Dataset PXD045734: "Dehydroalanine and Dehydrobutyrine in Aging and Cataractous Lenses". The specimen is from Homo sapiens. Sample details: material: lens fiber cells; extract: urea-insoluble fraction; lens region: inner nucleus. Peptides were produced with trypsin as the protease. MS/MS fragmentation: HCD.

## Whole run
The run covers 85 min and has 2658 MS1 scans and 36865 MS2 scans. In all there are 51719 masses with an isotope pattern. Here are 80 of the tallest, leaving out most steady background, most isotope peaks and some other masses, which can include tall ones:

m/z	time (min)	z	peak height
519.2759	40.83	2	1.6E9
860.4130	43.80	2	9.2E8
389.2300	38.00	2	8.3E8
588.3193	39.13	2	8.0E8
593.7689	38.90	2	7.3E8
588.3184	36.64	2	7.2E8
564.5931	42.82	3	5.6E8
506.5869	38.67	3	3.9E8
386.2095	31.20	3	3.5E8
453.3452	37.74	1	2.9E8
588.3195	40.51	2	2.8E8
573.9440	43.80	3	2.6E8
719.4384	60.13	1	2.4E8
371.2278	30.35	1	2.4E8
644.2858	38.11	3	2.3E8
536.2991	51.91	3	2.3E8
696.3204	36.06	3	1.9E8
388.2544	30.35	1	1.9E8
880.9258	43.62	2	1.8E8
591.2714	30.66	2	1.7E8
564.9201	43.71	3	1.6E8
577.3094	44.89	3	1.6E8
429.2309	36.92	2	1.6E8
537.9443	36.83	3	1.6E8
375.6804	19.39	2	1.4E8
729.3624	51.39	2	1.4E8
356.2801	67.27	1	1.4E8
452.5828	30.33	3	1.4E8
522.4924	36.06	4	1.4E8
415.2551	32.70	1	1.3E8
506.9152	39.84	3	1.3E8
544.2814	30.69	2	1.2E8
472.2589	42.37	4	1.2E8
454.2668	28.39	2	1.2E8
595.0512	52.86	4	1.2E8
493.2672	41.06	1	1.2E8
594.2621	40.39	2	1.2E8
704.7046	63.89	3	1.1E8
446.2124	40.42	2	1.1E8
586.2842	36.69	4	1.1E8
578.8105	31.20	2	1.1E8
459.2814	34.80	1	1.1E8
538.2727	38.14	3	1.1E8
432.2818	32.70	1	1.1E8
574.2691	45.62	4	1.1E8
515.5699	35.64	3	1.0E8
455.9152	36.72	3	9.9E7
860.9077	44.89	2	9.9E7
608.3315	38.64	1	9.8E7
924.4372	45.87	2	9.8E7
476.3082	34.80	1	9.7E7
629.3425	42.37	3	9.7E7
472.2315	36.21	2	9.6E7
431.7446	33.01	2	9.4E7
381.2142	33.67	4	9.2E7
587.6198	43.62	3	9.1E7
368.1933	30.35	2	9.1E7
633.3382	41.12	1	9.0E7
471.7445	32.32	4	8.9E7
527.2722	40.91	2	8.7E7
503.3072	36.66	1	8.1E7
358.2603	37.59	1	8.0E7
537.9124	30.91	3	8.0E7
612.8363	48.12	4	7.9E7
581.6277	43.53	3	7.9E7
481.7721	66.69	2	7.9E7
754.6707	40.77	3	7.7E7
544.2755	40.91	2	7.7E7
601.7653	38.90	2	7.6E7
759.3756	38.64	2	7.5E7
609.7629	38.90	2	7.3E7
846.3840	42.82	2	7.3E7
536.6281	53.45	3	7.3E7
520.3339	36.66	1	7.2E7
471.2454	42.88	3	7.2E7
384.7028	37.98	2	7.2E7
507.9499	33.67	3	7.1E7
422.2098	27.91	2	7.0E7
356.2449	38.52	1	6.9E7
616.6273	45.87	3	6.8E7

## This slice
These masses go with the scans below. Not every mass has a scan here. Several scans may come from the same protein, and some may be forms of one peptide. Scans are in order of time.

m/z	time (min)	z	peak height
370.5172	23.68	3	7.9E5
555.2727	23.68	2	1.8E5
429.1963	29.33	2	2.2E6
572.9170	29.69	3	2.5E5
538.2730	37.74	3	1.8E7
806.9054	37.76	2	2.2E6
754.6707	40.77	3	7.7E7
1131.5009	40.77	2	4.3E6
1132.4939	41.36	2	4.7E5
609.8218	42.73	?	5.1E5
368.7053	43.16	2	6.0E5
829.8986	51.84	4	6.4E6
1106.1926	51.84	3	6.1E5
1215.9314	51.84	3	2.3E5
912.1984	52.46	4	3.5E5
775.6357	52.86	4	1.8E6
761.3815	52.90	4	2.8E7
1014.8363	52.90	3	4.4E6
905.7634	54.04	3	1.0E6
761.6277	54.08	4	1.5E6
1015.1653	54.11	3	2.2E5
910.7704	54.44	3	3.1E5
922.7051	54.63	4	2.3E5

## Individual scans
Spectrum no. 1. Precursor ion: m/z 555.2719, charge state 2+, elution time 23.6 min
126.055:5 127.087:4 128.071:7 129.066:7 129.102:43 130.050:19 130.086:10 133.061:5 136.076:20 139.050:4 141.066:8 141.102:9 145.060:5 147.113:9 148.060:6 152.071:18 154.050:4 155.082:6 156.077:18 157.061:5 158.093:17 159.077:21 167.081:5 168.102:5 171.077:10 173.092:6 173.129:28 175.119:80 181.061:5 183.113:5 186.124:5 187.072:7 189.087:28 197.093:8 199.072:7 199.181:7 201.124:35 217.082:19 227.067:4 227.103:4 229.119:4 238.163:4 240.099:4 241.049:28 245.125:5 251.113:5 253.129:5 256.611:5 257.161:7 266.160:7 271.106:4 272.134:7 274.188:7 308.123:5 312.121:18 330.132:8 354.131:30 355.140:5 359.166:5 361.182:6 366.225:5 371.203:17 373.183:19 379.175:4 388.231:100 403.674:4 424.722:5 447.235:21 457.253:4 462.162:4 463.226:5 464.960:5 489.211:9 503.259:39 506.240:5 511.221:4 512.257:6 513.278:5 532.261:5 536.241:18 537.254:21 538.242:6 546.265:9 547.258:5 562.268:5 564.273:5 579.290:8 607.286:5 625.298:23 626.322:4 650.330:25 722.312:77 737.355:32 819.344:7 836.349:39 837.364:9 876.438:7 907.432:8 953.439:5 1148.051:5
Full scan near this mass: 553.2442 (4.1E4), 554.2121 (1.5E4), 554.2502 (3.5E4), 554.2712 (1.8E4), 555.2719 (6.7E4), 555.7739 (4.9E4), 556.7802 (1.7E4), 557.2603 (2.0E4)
Best candidate: SERSFDNVR [0.99]
Fragment matches: 388.23 (y3), 175.12 (y1), 722.31 (b6), 503.26 (y4), 836.35 (b7), 737.36 (y6), 189.09 (a2), 650.33 (y5), 447.24 (y7^2), 373.18 (b3), 217.08 (b2), 371.20 (y3-NH3), 158.09 (y1-NH3), 546.27 (precursor-H2O^2), 579.29 (a5), 257.16 (y2-NH3), 199.07 (b2-H2O), 274.19 (y2), 876.44 (y7-NH3), 607.29 (b5), 506.24 (int(RSFD))

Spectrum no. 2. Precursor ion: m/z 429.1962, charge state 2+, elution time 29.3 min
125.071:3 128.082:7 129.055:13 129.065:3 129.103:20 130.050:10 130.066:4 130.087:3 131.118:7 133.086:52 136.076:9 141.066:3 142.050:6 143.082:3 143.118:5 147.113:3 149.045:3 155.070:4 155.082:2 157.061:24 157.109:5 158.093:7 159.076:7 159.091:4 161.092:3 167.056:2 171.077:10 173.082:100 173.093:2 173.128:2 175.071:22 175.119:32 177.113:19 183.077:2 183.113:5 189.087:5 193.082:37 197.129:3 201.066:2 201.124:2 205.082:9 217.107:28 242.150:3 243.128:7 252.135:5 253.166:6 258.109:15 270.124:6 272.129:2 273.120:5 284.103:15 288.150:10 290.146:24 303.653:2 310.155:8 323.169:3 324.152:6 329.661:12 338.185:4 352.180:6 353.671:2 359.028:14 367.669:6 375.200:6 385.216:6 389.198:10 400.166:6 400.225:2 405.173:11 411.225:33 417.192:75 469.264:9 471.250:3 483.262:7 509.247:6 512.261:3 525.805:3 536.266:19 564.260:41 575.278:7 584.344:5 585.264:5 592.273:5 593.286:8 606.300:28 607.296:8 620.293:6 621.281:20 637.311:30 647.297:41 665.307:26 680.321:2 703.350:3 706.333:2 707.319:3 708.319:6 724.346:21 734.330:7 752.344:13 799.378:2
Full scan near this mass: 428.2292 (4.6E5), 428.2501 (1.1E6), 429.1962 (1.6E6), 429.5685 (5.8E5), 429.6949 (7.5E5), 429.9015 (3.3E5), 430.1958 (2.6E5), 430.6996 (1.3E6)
Best candidate: RMEFTSS [0.95]
Fragment matches: 417.19 (b3), 647.30 (b5-H2O), 564.26 (b4), 193.08 (y2), 637.31 (a5), 665.31 (b5), 175.07 (y2-H2O), 724.35 (a6), 536.27 (a4), 752.34 (b6), 288.15 (b2), 389.20 (a3), 734.33 (b6-H2O), 400.17 (b3-NH3), 324.15 (b5-H2O^2), 367.67 (b6-H2O^2)

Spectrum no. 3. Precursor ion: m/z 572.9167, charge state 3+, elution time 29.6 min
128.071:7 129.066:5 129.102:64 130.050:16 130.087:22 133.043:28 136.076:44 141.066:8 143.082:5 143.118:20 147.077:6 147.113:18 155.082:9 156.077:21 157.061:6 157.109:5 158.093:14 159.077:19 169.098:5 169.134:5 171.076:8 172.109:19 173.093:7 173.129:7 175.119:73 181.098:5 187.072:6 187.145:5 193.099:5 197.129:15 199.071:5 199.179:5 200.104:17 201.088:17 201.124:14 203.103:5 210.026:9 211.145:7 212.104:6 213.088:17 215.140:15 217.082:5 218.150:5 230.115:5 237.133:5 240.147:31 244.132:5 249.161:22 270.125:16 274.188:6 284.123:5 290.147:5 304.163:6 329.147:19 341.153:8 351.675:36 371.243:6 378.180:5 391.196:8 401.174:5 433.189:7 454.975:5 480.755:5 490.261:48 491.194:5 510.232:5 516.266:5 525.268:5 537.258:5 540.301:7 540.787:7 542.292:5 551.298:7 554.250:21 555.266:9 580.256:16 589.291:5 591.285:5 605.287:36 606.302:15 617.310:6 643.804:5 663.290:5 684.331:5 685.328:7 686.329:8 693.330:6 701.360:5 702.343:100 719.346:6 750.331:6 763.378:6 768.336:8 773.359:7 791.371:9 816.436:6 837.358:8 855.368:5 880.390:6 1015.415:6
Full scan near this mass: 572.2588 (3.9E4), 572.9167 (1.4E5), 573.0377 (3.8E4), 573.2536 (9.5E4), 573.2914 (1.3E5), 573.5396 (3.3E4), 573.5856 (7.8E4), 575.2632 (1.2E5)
Best candidate: RM[Oxidation]EFTSSC[Carbamidomethyl]PN[Deamidated]VSER [0.99]
Fragment matches: 702.34 (y6), 175.12 (y1), 490.26 (y4), 605.29 (y5), 351.68 (y6^2), 240.15 (b2-CH4SO), 133.04 (immonium C(cam)), 580.26 (b4), 158.09 (y1-NH3), 791.37 (b7-CH4SO), 391.20 (y3), 341.15 (b5^2), 837.36 (b7-H2O), 768.34 (b6), 433.19 (b3), 617.31 (b5-CH4SO), 304.16 (y2), 750.33 (b6-H2O), 684.33 (y6-H2O), 157.11 (y1-H2O), 663.29 (b5-H2O), 855.37 (b7)

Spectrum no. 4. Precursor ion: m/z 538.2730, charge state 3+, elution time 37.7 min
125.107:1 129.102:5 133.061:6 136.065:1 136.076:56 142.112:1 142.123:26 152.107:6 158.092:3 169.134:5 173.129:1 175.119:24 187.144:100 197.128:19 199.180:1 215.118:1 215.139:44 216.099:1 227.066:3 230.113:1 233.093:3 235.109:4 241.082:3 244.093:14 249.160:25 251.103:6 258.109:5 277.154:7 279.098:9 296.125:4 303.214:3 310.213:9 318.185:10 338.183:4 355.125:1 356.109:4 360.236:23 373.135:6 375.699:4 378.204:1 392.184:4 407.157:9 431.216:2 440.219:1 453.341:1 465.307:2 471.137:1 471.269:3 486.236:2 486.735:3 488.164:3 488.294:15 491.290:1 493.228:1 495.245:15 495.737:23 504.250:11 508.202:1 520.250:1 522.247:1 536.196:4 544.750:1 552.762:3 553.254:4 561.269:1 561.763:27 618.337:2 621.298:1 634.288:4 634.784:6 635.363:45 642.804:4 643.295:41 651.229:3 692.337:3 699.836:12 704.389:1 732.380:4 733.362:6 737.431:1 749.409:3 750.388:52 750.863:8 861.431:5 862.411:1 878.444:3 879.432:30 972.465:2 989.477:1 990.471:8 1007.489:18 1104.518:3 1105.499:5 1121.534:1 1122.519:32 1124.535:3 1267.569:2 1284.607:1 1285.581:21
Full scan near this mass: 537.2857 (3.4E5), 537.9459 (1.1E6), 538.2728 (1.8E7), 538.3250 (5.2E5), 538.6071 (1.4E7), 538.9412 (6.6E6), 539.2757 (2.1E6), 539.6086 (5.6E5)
Best candidate: ITIYDQEN[Deamidated]FQGKR [0.99]
Fragment matches: 187.14 (a2), 136.08 (immonium Y), 750.39 (y6), 635.36 (y5), 215.14 (b2), 643.30 (y10^2), 1122.52 (y9), 879.43 (y7), 561.76 (y9^2), 249.16 (int(IY-CO)), 175.12 (y1), 360.24 (y3), 495.74 (y8-NH3^2), 1285.58 (y10), 197.13 (b2-H2O), 1007.49 (y8), 488.29 (y4), 495.25 (y8-H2O^2), 244.09 (int(DQ)), 699.84 (y11^2), 504.25 (y8^2), 318.19 (y5^2), 279.10 (int(YD)), 407.16 (int(YDQ)), 310.21 (b3-H2O), 990.47 (y8-NH3), 277.15 (int(IY)), 634.78 (y10-NH3^2), 373.14 (int(DQE)), 251.10 (int(YD-CO)), 733.36 (y6-NH3), 258.11 (int(QE)), 1105.50 (y9-NH3), 392.18 (int(IYD)), 536.20 (int(YDQE)), 553.25 (y9-NH3^2), 634.29 (y10-H2O^2), 375.70 (y6^2), 552.76 (y9-H2O^2), 471.27 (y4-NH3), 488.16 (int(DQEN[Deamidated])), 303.21 (y2), 158.09 (y1-NH3), 1267.57 (y10-H2O), 618.34 (y5-NH3), 431.22 (y7-H2O^2), 862.41 (y7-NH3), 491.29 (b4), 378.20 (int(TIY)), 440.22 (y7^2), 493.23 (int(TIYD)), 355.13 (int(DQE-H2O)), 989.48 (y8-H2O), 216.10 (int(DQ-CO)), 230.11 (int(QE-CO))

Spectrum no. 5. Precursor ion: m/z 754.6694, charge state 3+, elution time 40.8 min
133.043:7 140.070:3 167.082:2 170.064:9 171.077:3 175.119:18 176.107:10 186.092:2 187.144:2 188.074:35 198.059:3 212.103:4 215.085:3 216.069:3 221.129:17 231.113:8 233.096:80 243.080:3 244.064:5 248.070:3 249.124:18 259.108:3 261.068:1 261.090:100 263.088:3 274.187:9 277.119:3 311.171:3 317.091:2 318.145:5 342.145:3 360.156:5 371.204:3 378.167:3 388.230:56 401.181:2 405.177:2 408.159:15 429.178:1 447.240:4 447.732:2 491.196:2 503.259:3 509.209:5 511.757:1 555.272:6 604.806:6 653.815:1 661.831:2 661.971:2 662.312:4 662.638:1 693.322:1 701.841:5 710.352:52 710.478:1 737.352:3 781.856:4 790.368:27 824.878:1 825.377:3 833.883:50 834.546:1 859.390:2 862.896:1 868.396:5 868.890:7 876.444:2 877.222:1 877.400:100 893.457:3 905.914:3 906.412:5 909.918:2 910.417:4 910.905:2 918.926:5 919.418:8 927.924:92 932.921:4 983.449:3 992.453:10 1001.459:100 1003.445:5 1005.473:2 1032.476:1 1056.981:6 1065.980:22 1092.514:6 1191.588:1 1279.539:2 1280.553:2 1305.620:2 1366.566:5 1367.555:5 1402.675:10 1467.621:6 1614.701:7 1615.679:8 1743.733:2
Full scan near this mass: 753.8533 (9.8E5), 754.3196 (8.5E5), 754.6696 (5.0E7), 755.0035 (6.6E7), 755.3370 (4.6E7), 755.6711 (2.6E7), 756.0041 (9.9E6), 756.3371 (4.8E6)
Relative to scan 1, this peptide measures about 1152.46 Da heavier. The peaks in common include scan 1's y1, y2, y3, y4 and y6.
Best candidate: MEFTSSC[Carbamidomethyl]PNVSERSFDNVR [0.99]
Fragment matches: 877.40 (y15^2), 261.09 (b2), 1001.46 (y17^2), 927.92 (y16^2), 233.10 (a2), 388.23 (y3), 710.35 (y12^2), 833.88 (y14^2), 790.37 (y13^2), 1065.98 (y18^2), 249.12 (int(FT)), 175.12 (y1), 221.13 (int(FT-CO)), 408.16 (b3), 1402.68 (y12-NH3), 992.45 (y17-H2O^2), 274.19 (y2), 919.42 (y16-NH3^2), 231.11 (int(FT-H2O)), 868.89 (y15-NH3^2), 133.04 (immonium C(cam)), 1092.51 (y9-NH3), 555.27 (y9^2), 1056.98 (y18-H2O^2), 604.81 (y10^2), 360.16 (int(EFT-H2O)), 701.84 (y12-NH3^2), 868.40 (y15-H2O^2), 509.21 (b4), 918.93 (y16-H2O^2), 781.86 (y13-NH3^2), 212.10 (int(PN)), 737.35 (y6), 243.08 (b2-H2O), 825.38 (y14-NH3^2), 503.26 (y4), 371.20 (y3-NH3), 277.12 (int(EF)), 893.46 (y7), 259.11 (int(EF-H2O)), 248.07 (int(SC[Carbamidomethyl])), 378.17 (int(EFT)), 311.17 (int(PNV)), 491.20 (b4-H2O), 661.83 (y11^2), 1005.47 (y8-NH3), 1305.62 (y11-NH3), 824.88 (y14-H2O^2), 511.76 (y8^2)

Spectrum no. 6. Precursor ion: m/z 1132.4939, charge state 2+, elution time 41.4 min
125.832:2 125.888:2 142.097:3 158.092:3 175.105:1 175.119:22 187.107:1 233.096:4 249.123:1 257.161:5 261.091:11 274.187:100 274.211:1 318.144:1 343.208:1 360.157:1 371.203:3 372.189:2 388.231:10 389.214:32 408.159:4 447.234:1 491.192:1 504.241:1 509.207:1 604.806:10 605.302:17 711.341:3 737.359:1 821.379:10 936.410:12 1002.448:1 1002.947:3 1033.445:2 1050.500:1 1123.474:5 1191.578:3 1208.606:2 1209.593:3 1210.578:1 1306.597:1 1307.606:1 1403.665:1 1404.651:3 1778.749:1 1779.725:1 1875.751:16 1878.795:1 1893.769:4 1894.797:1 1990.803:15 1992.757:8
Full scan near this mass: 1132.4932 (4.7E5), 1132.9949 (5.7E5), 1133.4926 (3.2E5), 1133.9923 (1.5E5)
Against scan 5, this peptide measures about 1.99 Da heavier. The peaks in common include that scan's b2, b3, b4, y1 and y2. Shifted by that mass, divided by the ion's charge: that scan's y12^2 to 711.34, y17^2 to 1002.45.
Best candidate: MEFTSSC[Carbamidomethyl]PN[Deamidated]VSERSFDN[Deamidated]VR [0.98]
Fragment matches: 274.19 (y2), 389.21 (y3), 175.12 (y1), 605.30 (y10^2), 1875.75 (b16), 1990.80 (b17), 261.09 (b2), 1123.47 (precursor-H2O^2), 257.16 (y2-NH3), 233.10 (a2), 408.16 (b3), 371.20 (y3-H2O), 1404.65 (y12-NH3), 1209.59 (y10), 1191.58 (y10-H2O), 711.34 (y12^2), 158.09 (y1-NH3), 372.19 (y3-NH3), 249.12 (int(FT)), 1403.67 (y12-H2O), 504.24 (y4), 509.21 (b4), 1307.61 (y11-NH3), 187.11 (int(VS)), 1306.60 (y11-H2O), 491.19 (b4-H2O), 1002.45 (y17^2)

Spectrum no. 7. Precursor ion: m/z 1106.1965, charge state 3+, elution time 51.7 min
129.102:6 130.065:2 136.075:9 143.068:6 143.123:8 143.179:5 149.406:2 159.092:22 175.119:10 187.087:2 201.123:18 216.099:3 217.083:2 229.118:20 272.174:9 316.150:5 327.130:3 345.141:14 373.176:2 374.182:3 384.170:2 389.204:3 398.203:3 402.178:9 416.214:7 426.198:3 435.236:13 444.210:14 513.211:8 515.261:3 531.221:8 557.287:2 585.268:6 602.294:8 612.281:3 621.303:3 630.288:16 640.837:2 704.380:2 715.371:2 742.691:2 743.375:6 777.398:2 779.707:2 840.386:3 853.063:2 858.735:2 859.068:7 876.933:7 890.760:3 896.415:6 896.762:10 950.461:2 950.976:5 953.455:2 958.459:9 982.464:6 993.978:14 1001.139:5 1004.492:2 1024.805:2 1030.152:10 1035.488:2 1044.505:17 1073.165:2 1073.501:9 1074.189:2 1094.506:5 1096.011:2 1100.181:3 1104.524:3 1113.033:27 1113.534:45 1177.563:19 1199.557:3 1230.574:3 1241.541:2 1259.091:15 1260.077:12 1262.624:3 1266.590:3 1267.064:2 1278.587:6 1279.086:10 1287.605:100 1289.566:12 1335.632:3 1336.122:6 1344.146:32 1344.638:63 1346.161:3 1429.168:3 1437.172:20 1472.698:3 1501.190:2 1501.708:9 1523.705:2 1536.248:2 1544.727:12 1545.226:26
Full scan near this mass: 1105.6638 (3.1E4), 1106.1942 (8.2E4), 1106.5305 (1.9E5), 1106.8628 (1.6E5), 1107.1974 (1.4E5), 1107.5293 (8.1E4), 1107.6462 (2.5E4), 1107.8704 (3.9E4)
Best candidate: VESGAWIGYEHTSFC[Carbamidomethyl]GQQFILERGEYPR [0.99]
Fragment matches: 1287.61 (y21^2), 1344.64 (y22^2+i), 1113.53 (y18^2+i), 1344.15 (y22^2), 1113.03 (y18^2), 1545.23 (y26^2+i), 159.09 (immonium W), 1437.17 (y23^2), 229.12 (b2), 1177.56 (y19^2), 201.12 (a2), 1044.51 (y17^2), 630.29 (b6), 1259.09 (y20^2), 993.98 (y16^2), 444.21 (b5), 345.14 (int(ESGA)), 435.24 (y3), 1544.73 (y26^2), 1279.09 (y21-NH3^2), 1030.15 (y26^3), 175.12 (y1), 272.17 (y2), 136.08 (immonium Y), 402.18 (int(SGAW)), 602.29 (a6), 531.22 (int(YEHT)), 876.93 (y14^2), 416.21 (a5), 743.38 (b7), 1336.12 (y22-NH3^2+i), 1278.59 (y21-H2O^2), 316.15 (b3), 1001.14 (y25^3), 1472.70 (y24^2), 1335.63 (y22-NH3^2), 612.28 (b6-H2O), 1100.18 (precursor-H2O^3), 426.20 (b5-H2O), 389.20 (y6^2), 1104.52 (y18-NH3^2), 216.10 (int(SGA)), 621.30 (y5), 777.40 (y6), 1501.19 (y25^2), 950.46 (y15^2), 373.18 (b4), 1073.17 (y27^3), 1035.49 (y17-H2O^2), 704.38 (y11^2), 217.08 (int(ES))

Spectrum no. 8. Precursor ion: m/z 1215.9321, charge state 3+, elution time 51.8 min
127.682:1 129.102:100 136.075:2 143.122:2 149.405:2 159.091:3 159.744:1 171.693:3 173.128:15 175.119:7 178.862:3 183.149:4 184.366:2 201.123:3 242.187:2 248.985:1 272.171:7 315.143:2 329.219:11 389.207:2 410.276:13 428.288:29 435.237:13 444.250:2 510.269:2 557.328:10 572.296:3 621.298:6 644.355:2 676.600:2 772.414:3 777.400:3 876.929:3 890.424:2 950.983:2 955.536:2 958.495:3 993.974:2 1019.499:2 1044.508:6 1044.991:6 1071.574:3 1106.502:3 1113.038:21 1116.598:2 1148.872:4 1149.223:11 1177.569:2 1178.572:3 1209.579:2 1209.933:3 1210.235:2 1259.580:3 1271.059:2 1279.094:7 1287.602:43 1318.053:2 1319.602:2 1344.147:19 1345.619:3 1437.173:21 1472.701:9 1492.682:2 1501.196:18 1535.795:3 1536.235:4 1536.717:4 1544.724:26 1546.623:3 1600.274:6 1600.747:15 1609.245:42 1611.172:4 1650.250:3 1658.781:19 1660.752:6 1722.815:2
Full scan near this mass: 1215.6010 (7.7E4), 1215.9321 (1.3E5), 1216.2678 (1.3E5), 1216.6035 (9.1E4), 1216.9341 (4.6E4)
Best candidate: SLKVESGAWIGYEHTSFC[Carbamidomethyl]GQQFILERGEYPR as its M+1 isotope [0.99]
Fragment matches: 1287.60 (y21^2), 1609.25 (y27^2), 428.29 (b4), 1544.72 (y26^2), 1437.17 (y23^2), 1113.04 (y18^2), 1344.15 (y22^2), 1658.78 (y28^2), 1501.20 (y25^2), 1600.75 (y27-NH3^2), 173.13 (a2), 410.28 (b4-H2O), 435.24 (y3), 329.22 (b3), 557.33 (b5), 1472.70 (y24^2), 272.17 (y2), 175.12 (y1), 1279.09 (y21-NH3^2), 621.30 (y5), 1044.51 (y17^2), 1536.24 (y26-NH3^2), 159.09 (immonium W), 958.50 (b9), 1071.57 (b10), 201.12 (b2), 1650.25 (y28-NH3^2), 1535.80 (y12), 772.41 (b8), 777.40 (y6), 876.93 (y14^2), 1209.93 (precursor-NH3^3), 242.19 (int(LK)), 1722.82 (y29^2), 993.97 (y16^2), 1492.68 (y25-NH3^2), 1177.57 (y19^2), 315.14 (int(GAW)), 136.08 (immonium Y), 1209.58 (precursor-H2O^3), 389.21 (y6^2), 644.36 (b6), 510.27 (y8^2)

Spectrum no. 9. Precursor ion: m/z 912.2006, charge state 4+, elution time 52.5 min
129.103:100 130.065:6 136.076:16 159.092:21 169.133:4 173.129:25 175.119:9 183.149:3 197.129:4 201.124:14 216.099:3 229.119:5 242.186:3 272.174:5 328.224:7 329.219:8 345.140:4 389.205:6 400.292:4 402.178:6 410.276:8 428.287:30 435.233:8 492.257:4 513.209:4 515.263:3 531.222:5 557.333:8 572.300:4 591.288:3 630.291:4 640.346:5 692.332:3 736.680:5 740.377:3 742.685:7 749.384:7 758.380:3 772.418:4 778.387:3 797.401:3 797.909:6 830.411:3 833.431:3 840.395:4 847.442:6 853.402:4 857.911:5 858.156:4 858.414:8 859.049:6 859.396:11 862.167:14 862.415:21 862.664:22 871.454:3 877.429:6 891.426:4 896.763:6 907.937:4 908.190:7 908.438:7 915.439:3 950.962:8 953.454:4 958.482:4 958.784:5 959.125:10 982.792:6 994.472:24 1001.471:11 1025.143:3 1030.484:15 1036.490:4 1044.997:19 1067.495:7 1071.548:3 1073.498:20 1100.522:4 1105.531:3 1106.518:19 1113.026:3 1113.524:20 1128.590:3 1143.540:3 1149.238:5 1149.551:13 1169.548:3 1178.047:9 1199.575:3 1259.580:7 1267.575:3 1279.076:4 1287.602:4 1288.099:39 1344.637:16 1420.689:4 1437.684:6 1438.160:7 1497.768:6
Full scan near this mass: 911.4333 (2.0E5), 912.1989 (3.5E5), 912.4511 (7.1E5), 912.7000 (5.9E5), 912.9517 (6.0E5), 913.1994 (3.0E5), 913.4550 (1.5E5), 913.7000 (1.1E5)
Compared with scan 7, the neutral mass is about 329.21 Da heavier. Shared peaks include that scan's y1, y2, y3 and y6^2.
Best candidate: SLKVESGAWIGYEHTSFC[Carbamidomethyl]GQQ[Deamidated]FILERGEYPR [0.55] / SLKVESGAWIGYEHTSFC[Carbamidomethyl]GQ[Deamidated]QFILERGEYPR [0.40]
Fragment matches (first sequence): 1288.10 (y21^2), 428.29 (b4), 173.13 (a2), 994.47 (y16^2), 862.66 (y29^4+2i), 159.09 (immonium W), 862.42 (y29^4+i), 1113.52 (y18^2), 1073.50 (y27^3), 1106.52 (y28^3), 1045.00 (y17^2), 136.08 (immonium Y), 1344.64 (y22^2), 1030.48 (y26^3), 201.12 (b2), 862.17 (y29^4), 1001.47 (y25^3), 959.13 (y23^3+i), 175.12 (y1), 1178.05 (y19^2), 329.22 (b3), 557.33 (b5), 410.28 (b4-H2O), 435.23 (y3), 950.96 (y15^2), 1259.58 (y20^2), 908.19 (precursor-NH3^4+i), 742.69 (y18^3), 908.44 (precursor-NH3^4+2i), 877.43 (y14^2), 896.76 (y22^3), 859.05 (y21^3), 1437.68 (y23^2), 389.21 (y6^2), 797.91 (y13^2+i), 402.18 (int(SGAW)), 229.12 (int(VE)), 640.35 (y10^2), 958.78 (y23^3), 272.17 (y2), 531.22 (int(YEHT)), 345.14 (int(ESGA)), 400.29 (a4), 772.42 (b8), 907.94 (precursor-NH3^4), 1036.49 (y17-NH3^2), 1279.08 (y21-H2O^2), 1169.55 (y19-NH3^2), 242.19 (int(LK)), 1128.59 (b11), 216.10 (int(SGA)), 797.40 (y13^2)

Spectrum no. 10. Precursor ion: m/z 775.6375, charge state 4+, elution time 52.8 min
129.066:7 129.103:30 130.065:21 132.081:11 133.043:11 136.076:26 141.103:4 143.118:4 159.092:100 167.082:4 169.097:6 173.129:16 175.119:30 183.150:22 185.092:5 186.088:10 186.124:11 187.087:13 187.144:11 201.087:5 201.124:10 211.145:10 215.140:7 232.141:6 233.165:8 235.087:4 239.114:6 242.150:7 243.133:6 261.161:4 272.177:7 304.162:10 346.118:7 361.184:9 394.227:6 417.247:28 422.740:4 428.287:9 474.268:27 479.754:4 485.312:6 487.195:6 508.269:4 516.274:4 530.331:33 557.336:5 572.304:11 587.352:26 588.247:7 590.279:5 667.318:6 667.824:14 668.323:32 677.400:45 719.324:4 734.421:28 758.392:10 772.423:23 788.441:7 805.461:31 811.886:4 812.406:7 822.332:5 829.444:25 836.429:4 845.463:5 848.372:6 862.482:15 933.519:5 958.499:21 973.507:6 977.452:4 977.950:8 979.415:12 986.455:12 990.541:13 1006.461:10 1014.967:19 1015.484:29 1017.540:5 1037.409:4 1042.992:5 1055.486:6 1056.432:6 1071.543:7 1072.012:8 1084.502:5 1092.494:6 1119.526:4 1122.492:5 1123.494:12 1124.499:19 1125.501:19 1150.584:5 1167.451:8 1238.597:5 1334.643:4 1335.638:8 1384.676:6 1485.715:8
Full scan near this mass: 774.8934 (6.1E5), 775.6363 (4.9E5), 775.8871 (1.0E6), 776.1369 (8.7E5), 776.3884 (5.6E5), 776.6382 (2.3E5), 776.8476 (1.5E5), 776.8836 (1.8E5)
Best candidate: unidentified

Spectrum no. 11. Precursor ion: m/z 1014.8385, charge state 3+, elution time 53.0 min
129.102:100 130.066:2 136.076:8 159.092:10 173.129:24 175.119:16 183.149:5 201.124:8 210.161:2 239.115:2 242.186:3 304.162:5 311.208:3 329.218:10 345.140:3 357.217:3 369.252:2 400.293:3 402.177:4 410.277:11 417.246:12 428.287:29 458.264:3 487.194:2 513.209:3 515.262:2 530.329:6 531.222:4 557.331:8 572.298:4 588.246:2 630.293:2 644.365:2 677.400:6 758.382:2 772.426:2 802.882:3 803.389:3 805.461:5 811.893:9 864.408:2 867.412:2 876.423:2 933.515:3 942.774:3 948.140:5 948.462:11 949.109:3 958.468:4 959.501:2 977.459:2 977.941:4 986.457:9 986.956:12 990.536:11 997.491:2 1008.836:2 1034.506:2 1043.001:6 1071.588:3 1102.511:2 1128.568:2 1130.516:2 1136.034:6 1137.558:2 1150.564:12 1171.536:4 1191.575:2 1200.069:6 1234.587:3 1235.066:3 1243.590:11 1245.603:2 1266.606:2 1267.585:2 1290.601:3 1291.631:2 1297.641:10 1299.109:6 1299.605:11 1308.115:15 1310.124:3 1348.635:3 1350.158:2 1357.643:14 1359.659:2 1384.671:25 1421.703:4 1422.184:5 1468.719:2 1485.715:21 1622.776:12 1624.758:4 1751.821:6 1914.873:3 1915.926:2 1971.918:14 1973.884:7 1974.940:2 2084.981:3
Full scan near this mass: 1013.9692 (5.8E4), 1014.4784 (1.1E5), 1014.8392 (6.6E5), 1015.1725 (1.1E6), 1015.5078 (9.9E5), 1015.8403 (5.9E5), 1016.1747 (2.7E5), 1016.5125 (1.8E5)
Best candidate: SLKVESGAWIGYEHTSFC[Carbamidomethyl]GQQFILER [0.99]
Fragment matches: 428.29 (b4), 1384.67 (y11), 173.13 (a2), 1485.72 (y12), 175.12 (y1), 1308.12 (y22^2), 1357.64 (y23^2), 1971.92 (y16), 986.96 (y16^2+i), 1150.56 (y9), 417.25 (y3), 1622.78 (y13), 1299.61 (y22-NH3^2), 410.28 (b4-H2O), 1243.59 (y21^2), 990.54 (y8), 159.09 (immonium W), 329.22 (b3), 1297.64 (y10), 986.46 (y16^2), 811.89 (y13^2), 136.08 (immonium Y), 201.12 (b2), 557.33 (b5), 1136.03 (y18^2), 1043.00 (y17^2), 530.33 (y4), 677.40 (y5), 1299.11 (y22-H2O^2), 1751.82 (y14), 1200.07 (y20^2), 304.16 (y2), 805.46 (y6), 1421.70 (y24^2), 531.22 (int(YEHT)), 402.18 (int(SGAW)), 977.94 (y16-NH3^2), 400.29 (a4), 242.19 (int(LK)), 1235.07 (y21-NH3^2), 311.21 (b3-H2O), 1348.64 (y23-H2O^2), 2084.98 (y17), 803.39 (y13-NH3^2), 1234.59 (y21-H2O^2), 345.14 (int(ESGA)), 1071.59 (b10), 1914.87 (y15), 802.88 (y13-H2O^2), 933.52 (y7), 458.26 (y7-H2O^2), 977.46 (y16-H2O^2), 487.19 (int(GYEH)), 644.37 (b6), 239.12 (int(HT)), 1008.84 (precursor-H2O^3), 867.41 (y14-H2O^2), 876.42 (y14^2), 772.43 (b8)

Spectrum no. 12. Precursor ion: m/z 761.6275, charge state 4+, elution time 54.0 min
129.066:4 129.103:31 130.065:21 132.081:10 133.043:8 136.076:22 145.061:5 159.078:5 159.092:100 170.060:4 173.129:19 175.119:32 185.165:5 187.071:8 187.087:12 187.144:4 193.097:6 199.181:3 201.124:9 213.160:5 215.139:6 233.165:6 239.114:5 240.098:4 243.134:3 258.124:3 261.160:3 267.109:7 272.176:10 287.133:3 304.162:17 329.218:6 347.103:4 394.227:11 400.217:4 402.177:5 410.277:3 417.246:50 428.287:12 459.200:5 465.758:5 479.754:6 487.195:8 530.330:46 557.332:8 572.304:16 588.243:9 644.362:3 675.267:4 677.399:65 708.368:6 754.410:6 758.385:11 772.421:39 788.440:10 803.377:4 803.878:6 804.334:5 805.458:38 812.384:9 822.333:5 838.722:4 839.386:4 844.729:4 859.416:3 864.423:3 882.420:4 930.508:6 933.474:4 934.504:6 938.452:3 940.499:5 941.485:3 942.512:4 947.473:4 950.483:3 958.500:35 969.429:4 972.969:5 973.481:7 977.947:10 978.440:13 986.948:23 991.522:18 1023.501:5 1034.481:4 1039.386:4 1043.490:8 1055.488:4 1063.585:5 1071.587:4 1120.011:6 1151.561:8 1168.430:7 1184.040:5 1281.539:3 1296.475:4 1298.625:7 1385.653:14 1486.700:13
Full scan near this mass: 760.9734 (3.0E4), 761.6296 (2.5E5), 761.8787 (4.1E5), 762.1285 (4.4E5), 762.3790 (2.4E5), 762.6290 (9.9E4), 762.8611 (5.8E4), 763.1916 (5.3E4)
Compared with scan 11, the neutral mass is about 0.99 Da heavier. Shared peaks include that scan's b8, b10, y1, y2, y3, y4, y5 and y6. Moved by the same mass: that scan's y7 to 934.50, y8 to 991.52, y9 to 1151.56, y10 to 1298.63, y11 to 1385.65.
Best candidate: SLKVESGAWIGYEHTSFC[Carbamidomethyl]GQ[Deamidated]QFILER [0.99]
Fragment matches: 159.09 (immonium W), 677.40 (y5), 417.25 (y3), 530.33 (y4), 772.42 (b8), 805.46 (y6), 958.50 (b9), 175.12 (y1), 986.95 (y16^2), 136.08 (immonium Y), 173.13 (a2), 991.52 (y8), 304.16 (y2), 1385.65 (y11), 1486.70 (y12), 978.44 (y16-NH3^2), 428.29 (b4), 394.23 (y6-H2O^2), 977.95 (y16-H2O^2), 201.12 (b2), 812.38 (y13^2), 1043.49 (y17^2), 1151.56 (y9), 133.04 (immonium C(cam)), 557.33 (b5), 187.07 (int(GQ[Deamidated])), 487.20 (int(GYEH)), 267.11 (int(EH)), 1298.63 (y10), 930.51 (a9), 754.41 (b8-H2O), 934.50 (y7), 803.88 (y13-NH3^2), 215.14 (int(LE-CO)), 329.22 (b3), 233.17 (int(FI-CO)), 1120.01 (b20^2), 479.75 (b9^2), 402.18 (int(SGAW)), 239.11 (int(HT)), 1184.04 (b21^2), 159.08 (int(GQ[Deamidated]-CO)), 145.06 (int(SG)), 803.38 (y13-H2O^2), 129.07 (int(GA)), 347.10 (int(C[Carbamidomethyl]GQ[Deamidated])), 1055.49 (b19^2), 838.72 (b22^3), 1034.48 (y17-H2O^2), 400.22 (y3-NH3), 1071.59 (b10), 287.13 (y2-NH3), 243.13 (int(LE)), 261.16 (int(FI)), 258.12 (int(AW)), 864.42 (b16-H2O^2), 644.36 (b6), 410.28 (b4-H2O), 938.45 (b17-NH3^2)

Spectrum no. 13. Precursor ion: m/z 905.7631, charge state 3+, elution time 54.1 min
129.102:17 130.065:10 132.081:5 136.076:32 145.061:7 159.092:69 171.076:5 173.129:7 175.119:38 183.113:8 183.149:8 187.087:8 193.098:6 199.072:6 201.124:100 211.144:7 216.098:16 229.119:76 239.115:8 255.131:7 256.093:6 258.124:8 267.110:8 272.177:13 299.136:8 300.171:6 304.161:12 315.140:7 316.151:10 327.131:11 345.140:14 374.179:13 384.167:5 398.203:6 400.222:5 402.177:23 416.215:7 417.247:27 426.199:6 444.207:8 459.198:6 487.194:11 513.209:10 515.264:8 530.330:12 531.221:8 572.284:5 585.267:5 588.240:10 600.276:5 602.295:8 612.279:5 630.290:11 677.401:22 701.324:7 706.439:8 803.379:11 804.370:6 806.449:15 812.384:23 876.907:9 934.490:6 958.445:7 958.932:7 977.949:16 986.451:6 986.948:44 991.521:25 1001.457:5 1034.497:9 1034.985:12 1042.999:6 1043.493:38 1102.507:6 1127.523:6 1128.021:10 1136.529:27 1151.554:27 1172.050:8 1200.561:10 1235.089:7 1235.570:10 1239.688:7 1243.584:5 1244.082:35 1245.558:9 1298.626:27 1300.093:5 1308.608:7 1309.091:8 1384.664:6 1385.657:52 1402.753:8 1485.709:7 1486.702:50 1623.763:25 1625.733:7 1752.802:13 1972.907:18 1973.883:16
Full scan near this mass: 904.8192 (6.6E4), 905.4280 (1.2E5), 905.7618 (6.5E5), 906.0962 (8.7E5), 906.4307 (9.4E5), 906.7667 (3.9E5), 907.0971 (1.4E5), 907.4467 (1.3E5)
Relative to scan 12, this peptide measures about 328.21 Da lighter. The peaks in common include scan 12's y8, y9, y10, y11, y12, y13^2, y16^2 and y17^2. Shifted by that mass: that scan's b5 to 229.12 (b2 here), b6 to 316.15 (b3 here), b8 to 444.21 (b5 here), b9 to 630.29 (b6 here).
Best candidate: VESGAWIGYEHTSFC[Carbamidomethyl]GQQ[Deamidated]FILER [0.95]
Fragment matches: 201.12 (a2), 229.12 (b2), 159.09 (immonium W), 1385.66 (y11), 1486.70 (y12), 986.95 (y16^2), 1043.49 (y17^2), 175.12 (y1), 1244.08 (y21^2), 136.08 (immonium Y), 1136.53 (y18^2), 1298.63 (y10), 1151.55 (y9), 417.25 (y3), 991.52 (y8), 1623.76 (y13), 812.38 (y13^2), 402.18 (int(SGAW)), 677.40 (y5), 1972.91 (y16), 216.10 (int(SGA)), 977.95 (y16-H2O^2), 806.45 (y6), 345.14 (int(ESGA)), 1752.80 (y14), 272.18 (int(WI-CO)), 304.16 (y2), 1034.99 (y17-NH3^2), 530.33 (y4), 487.19 (int(GYEH)), 803.38 (y13-H2O^2), 630.29 (b6), 1235.57 (y21-NH3^2), 1128.02 (y18-NH3^2), 316.15 (b3), 1200.56 (y20^2), 1034.50 (y17-H2O^2), 876.91 (y14^2), 444.21 (b5), 531.22 (int(YEHT)), 239.12 (int(HT)), 1172.05 (y19^2), 267.11 (int(EH)), 602.30 (a6), 258.12 (int(AW)), 416.22 (a5), 1308.61 (y22^2), 145.06 (int(SG)), 958.45 (y15^2), 426.20 (b5-H2O), 300.17 (int(WI)), 1127.52 (y18-H2O^2), 1300.09 (y22-NH3^2), 400.22 (y3-NH3), 612.28 (b6-H2O)

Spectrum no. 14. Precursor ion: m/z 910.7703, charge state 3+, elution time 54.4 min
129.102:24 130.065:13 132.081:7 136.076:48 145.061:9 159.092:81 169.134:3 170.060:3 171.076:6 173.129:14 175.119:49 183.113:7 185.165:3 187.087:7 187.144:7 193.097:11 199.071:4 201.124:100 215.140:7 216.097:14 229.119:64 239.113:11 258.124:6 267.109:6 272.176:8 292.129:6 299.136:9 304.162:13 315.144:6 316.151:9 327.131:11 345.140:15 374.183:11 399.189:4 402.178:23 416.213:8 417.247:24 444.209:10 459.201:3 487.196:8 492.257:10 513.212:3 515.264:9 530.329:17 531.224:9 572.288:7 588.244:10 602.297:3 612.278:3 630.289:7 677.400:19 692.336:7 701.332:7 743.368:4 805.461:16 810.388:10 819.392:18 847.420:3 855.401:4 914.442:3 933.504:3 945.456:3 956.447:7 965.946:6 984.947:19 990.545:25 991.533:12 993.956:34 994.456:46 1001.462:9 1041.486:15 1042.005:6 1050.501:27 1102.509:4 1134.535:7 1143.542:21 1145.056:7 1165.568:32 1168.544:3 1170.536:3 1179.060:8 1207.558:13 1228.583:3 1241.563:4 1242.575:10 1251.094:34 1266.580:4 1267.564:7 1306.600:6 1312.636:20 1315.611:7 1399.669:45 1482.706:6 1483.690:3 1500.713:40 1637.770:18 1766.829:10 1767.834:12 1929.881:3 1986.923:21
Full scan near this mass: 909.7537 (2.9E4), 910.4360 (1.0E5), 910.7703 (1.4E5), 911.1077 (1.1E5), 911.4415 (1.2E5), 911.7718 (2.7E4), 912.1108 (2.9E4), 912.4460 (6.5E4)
Relative to scan 13, the neutral mass is about 15.02 Da heavier. The peaks in common include that scan's b3, b5, b6, y1, y2, y3, y4 and y5. Moved by the same mass, divided by the ion's charge: that scan's y14 to 1767.83, y15^2 to 965.95, y16^2 to 994.46.
Best candidate: VESGAWIGYEH[Oxidation]TSFC[Carbamidomethyl]GQQFILER [0.65] / other [0.35]
Fragment matches: 201.12 (a2), 159.09 (immonium W), 229.12 (b2), 175.12 (y1), 136.08 (immonium Y), 994.46 (y16^2), 990.55 (y8), 417.25 (y3), 402.18 (int(SGAW)), 677.40 (y5), 530.33 (y4), 805.46 (y6), 345.14 (int(ESGA)), 216.10 (int(SGA)), 304.16 (y2), 1767.83 (y14), 1242.58 (y21-H2O^2), 444.21 (b5), 316.15 (b3), 145.06 (int(SG)), 416.21 (a5), 630.29 (b6), 315.14 (int(GAW)), 258.12 (int(AW)), 965.95 (y15^2), 743.37 (b7), 612.28 (b6-H2O), 602.30 (a6), 945.46 (b9-H2O)

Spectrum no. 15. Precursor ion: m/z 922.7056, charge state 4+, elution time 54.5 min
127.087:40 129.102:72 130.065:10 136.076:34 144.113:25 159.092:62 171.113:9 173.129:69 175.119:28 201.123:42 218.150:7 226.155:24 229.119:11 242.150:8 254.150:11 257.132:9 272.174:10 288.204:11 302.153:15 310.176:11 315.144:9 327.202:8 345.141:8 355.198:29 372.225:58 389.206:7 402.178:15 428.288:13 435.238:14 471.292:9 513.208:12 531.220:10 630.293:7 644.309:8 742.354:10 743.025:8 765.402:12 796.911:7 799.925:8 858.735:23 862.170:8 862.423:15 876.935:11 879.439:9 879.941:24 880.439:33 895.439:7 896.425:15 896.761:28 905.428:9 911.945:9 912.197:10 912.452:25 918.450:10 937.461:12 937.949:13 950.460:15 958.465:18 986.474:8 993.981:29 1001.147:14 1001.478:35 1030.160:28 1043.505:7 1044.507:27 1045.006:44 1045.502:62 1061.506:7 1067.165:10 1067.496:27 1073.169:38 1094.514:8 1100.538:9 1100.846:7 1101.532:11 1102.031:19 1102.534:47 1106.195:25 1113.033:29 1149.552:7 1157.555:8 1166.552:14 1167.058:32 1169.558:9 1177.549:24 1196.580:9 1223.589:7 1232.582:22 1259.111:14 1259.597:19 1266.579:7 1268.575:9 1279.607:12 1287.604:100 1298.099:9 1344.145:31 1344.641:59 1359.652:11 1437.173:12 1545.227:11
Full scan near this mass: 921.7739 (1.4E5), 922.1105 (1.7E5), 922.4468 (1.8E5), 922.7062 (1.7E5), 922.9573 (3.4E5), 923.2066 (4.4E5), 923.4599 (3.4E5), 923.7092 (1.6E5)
Relative to scan 7, the neutral mass is about 371.23 Da heavier. The peaks in common include scan 7's y18^2, y19^2, y21^2, y22^2, y23^2, y25^3, y26^3 and y27^3.
Best candidate: SLK[Carbamyl]VESGAWIGYEHTSFC[Carbamidomethyl]GQQFILERGEYPR [0.90]
Fragment matches: 1287.60 (y21^2), 173.13 (a2), 1045.50 (y17^2+2i), 159.09 (immonium W), 1344.64 (y22^2+i), 372.23 (b3), 1045.01 (y17^2+i), 201.12 (b2), 1073.17 (y27^3), 1001.48 (y25^3+i), 136.08 (immonium Y), 1344.15 (y22^2), 355.20 (b3-NH3), 1113.03 (y18^2), 993.98 (y16^2), 175.12 (y1), 1030.16 (y26^3), 896.76 (y22^3+i), 1044.51 (y17^2), 1106.20 (y28^3), 1177.55 (y19^2), 858.74 (y21^3), 958.47 (y23^3), 950.46 (y15^2), 302.15 (y5-H2O^2), 896.43 (y22^3), 402.18 (int(SGAW)), 435.24 (y3), 1001.15 (y25^3), 1437.17 (y23^2), 876.94 (y14^2), 229.12 (int(VE)), 918.45 (precursor-NH3^4), 531.22 (int(YEHT)), 272.17 (y2), 742.35 (y18^3), 171.11 (int(IG)), 471.29 (b4), 315.14 (int(GAW)), 345.14 (int(ESGA)), 796.91 (y13^2), 389.21 (y6^2)

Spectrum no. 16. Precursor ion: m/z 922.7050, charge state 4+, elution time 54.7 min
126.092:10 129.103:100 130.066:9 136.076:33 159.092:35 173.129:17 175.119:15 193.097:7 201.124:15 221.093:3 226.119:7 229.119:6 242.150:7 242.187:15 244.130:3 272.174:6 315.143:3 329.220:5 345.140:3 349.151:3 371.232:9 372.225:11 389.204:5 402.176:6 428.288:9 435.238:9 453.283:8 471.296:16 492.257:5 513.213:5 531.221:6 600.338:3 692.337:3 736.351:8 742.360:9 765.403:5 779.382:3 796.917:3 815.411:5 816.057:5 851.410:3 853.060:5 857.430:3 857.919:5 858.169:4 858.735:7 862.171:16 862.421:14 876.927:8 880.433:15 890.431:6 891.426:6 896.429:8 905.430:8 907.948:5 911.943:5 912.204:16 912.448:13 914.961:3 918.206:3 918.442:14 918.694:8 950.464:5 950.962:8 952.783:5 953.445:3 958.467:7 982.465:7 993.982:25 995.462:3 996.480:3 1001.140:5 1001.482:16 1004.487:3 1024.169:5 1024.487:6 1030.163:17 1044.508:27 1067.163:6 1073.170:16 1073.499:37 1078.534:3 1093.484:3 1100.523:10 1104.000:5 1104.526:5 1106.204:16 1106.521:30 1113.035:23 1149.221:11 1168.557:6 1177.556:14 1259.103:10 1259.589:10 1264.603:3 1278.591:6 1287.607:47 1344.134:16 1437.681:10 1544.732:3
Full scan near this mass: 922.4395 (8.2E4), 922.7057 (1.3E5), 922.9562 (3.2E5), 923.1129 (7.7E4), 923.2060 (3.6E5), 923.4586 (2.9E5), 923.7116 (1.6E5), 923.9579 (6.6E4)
Same precursor as scan 15 and at about the same time. The peaks in common include that scan's y21^3, y22^2, y22^3, y23^3, y25^3, y26^3, y27^3 and y28^3.
Best candidate: SLK[Carbamyl]VESGAWIGYEHTSFC[Carbamidomethyl]GQQFILERGEYPR [0.50] / [Carbamyl]-SLKVESGAWIGYEHTSFC[Carbamidomethyl]GQQFILERGEYPR [0.30] / other [0.20]
Fragment matches (first sequence): 1287.61 (y21^2), 1073.50 (y27^3+i), 159.09 (immonium W), 136.08 (immonium Y), 1044.51 (y17^2), 993.98 (y16^2), 1113.04 (y18^2), 1030.16 (y26^3), 173.13 (a2), 471.30 (b4), 1001.48 (y25^3+i), 1106.20 (y28^3), 1073.17 (y27^3), 1344.13 (y22^2), 201.12 (b2), 175.12 (y1), 1177.56 (y19^2), 918.44 (precursor-NH3^4), 372.23 (b3), 1259.10 (y20^2), 435.24 (y3), 742.36 (y18^3), 453.28 (b4-H2O), 950.96 (y15^2+i), 918.69 (precursor-NH3^4+i), 896.43 (y22^3), 876.93 (y14^2), 193.10 (int(GY-CO)), 858.74 (y21^3), 958.47 (y23^3), 531.22 (int(YEHT)), 272.17 (y2), 402.18 (int(SGAW)), 229.12 (int(VE)), 1168.56 (y19-H2O^2), 1278.59 (b22^2), 890.43 (b23^3), 492.26 (b9-H2O^2), 1104.53 (y18-NH3^2), 1001.14 (y25^3), 950.46 (y15^2), 389.20 (y6^2), 1544.73 (y26^2), 600.34 (b5), 918.21 (precursor-H2O^4), 796.92 (y13^2), 345.14 (int(ESGA)), 221.09 (int(GY)), 851.41 (b15^2)

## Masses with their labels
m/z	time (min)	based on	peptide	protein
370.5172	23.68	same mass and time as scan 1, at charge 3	SERSFDNVR	CRYBA1
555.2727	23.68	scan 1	SERSFDNVR	CRYBA1
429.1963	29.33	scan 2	RMEFTSS	CRYBA1
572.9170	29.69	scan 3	RM[Oxidation]EFTSSC[Carbamidomethyl]PN[Deamidated]VSER	CRYBA1
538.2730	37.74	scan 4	ITIYDQEN[Deamidated]FQGKR	CRYBA1
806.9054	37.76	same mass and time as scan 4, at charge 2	ITIYDQEN[Deamidated]FQGKR	CRYBA1
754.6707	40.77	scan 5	MEFTSSC[Carbamidomethyl]PNVSERSFDNVR	CRYBA1
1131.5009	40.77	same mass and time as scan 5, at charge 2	MEFTSSC[Carbamidomethyl]PNVSERSFDNVR	CRYBA1
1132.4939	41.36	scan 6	MEFTSSC[Carbamidomethyl]PN[Deamidated]VSERSFDN[Deamidated]VR	CRYBA1
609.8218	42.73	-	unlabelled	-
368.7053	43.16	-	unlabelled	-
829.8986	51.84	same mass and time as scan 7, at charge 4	VESGAWIGYEHTSFC[Carbamidomethyl]GQQFILERGEYPR	CRYBA1
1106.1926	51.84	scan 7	VESGAWIGYEHTSFC[Carbamidomethyl]GQQFILERGEYPR	CRYBA1
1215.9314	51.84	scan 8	SLKVESGAWIGYEHTSFC[Carbamidomethyl]GQQFILERGEYPR as its M+1 isotope	CRYBA1
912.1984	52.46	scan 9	SLKVESGAWIGYEHTSFC[Carbamidomethyl]GQQ[Deamidated]FILERGEYPR (site uncertain)	CRYBA1
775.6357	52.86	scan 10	unlabelled	-
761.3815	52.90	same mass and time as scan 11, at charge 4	SLKVESGAWIGYEHTSFC[Carbamidomethyl]GQQFILER	CRYBA1
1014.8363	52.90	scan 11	SLKVESGAWIGYEHTSFC[Carbamidomethyl]GQQFILER	CRYBA1
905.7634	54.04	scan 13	VESGAWIGYEHTSFC[Carbamidomethyl]GQQ[Deamidated]FILER	CRYBA1
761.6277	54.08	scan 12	SLKVESGAWIGYEHTSFC[Carbamidomethyl]GQ[Deamidated]QFILER	CRYBA1
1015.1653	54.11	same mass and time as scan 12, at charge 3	SLKVESGAWIGYEHTSFC[Carbamidomethyl]GQ[Deamidated]QFILER	CRYBA1
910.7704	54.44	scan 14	VESGAWIGYEH[Oxidation]TSFC[Carbamidomethyl]GQQFILER (uncertain)	CRYBA1, if the peptide is right
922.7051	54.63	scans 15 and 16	SLK[Carbamyl]VESGAWIGYEHTSFC[Carbamidomethyl]GQQFILERGEYPR	CRYBA1

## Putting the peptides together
- Scans 1, 2, 3, 4, 5, 6, 7, 8, 9, 11, 12, 13, 15 and 16: 9 peptides of Beta-crystallin A3 (CRYBA1, P05813). These scans cover residues 33-95 of its 215 residues. Scan 14 may belong here too.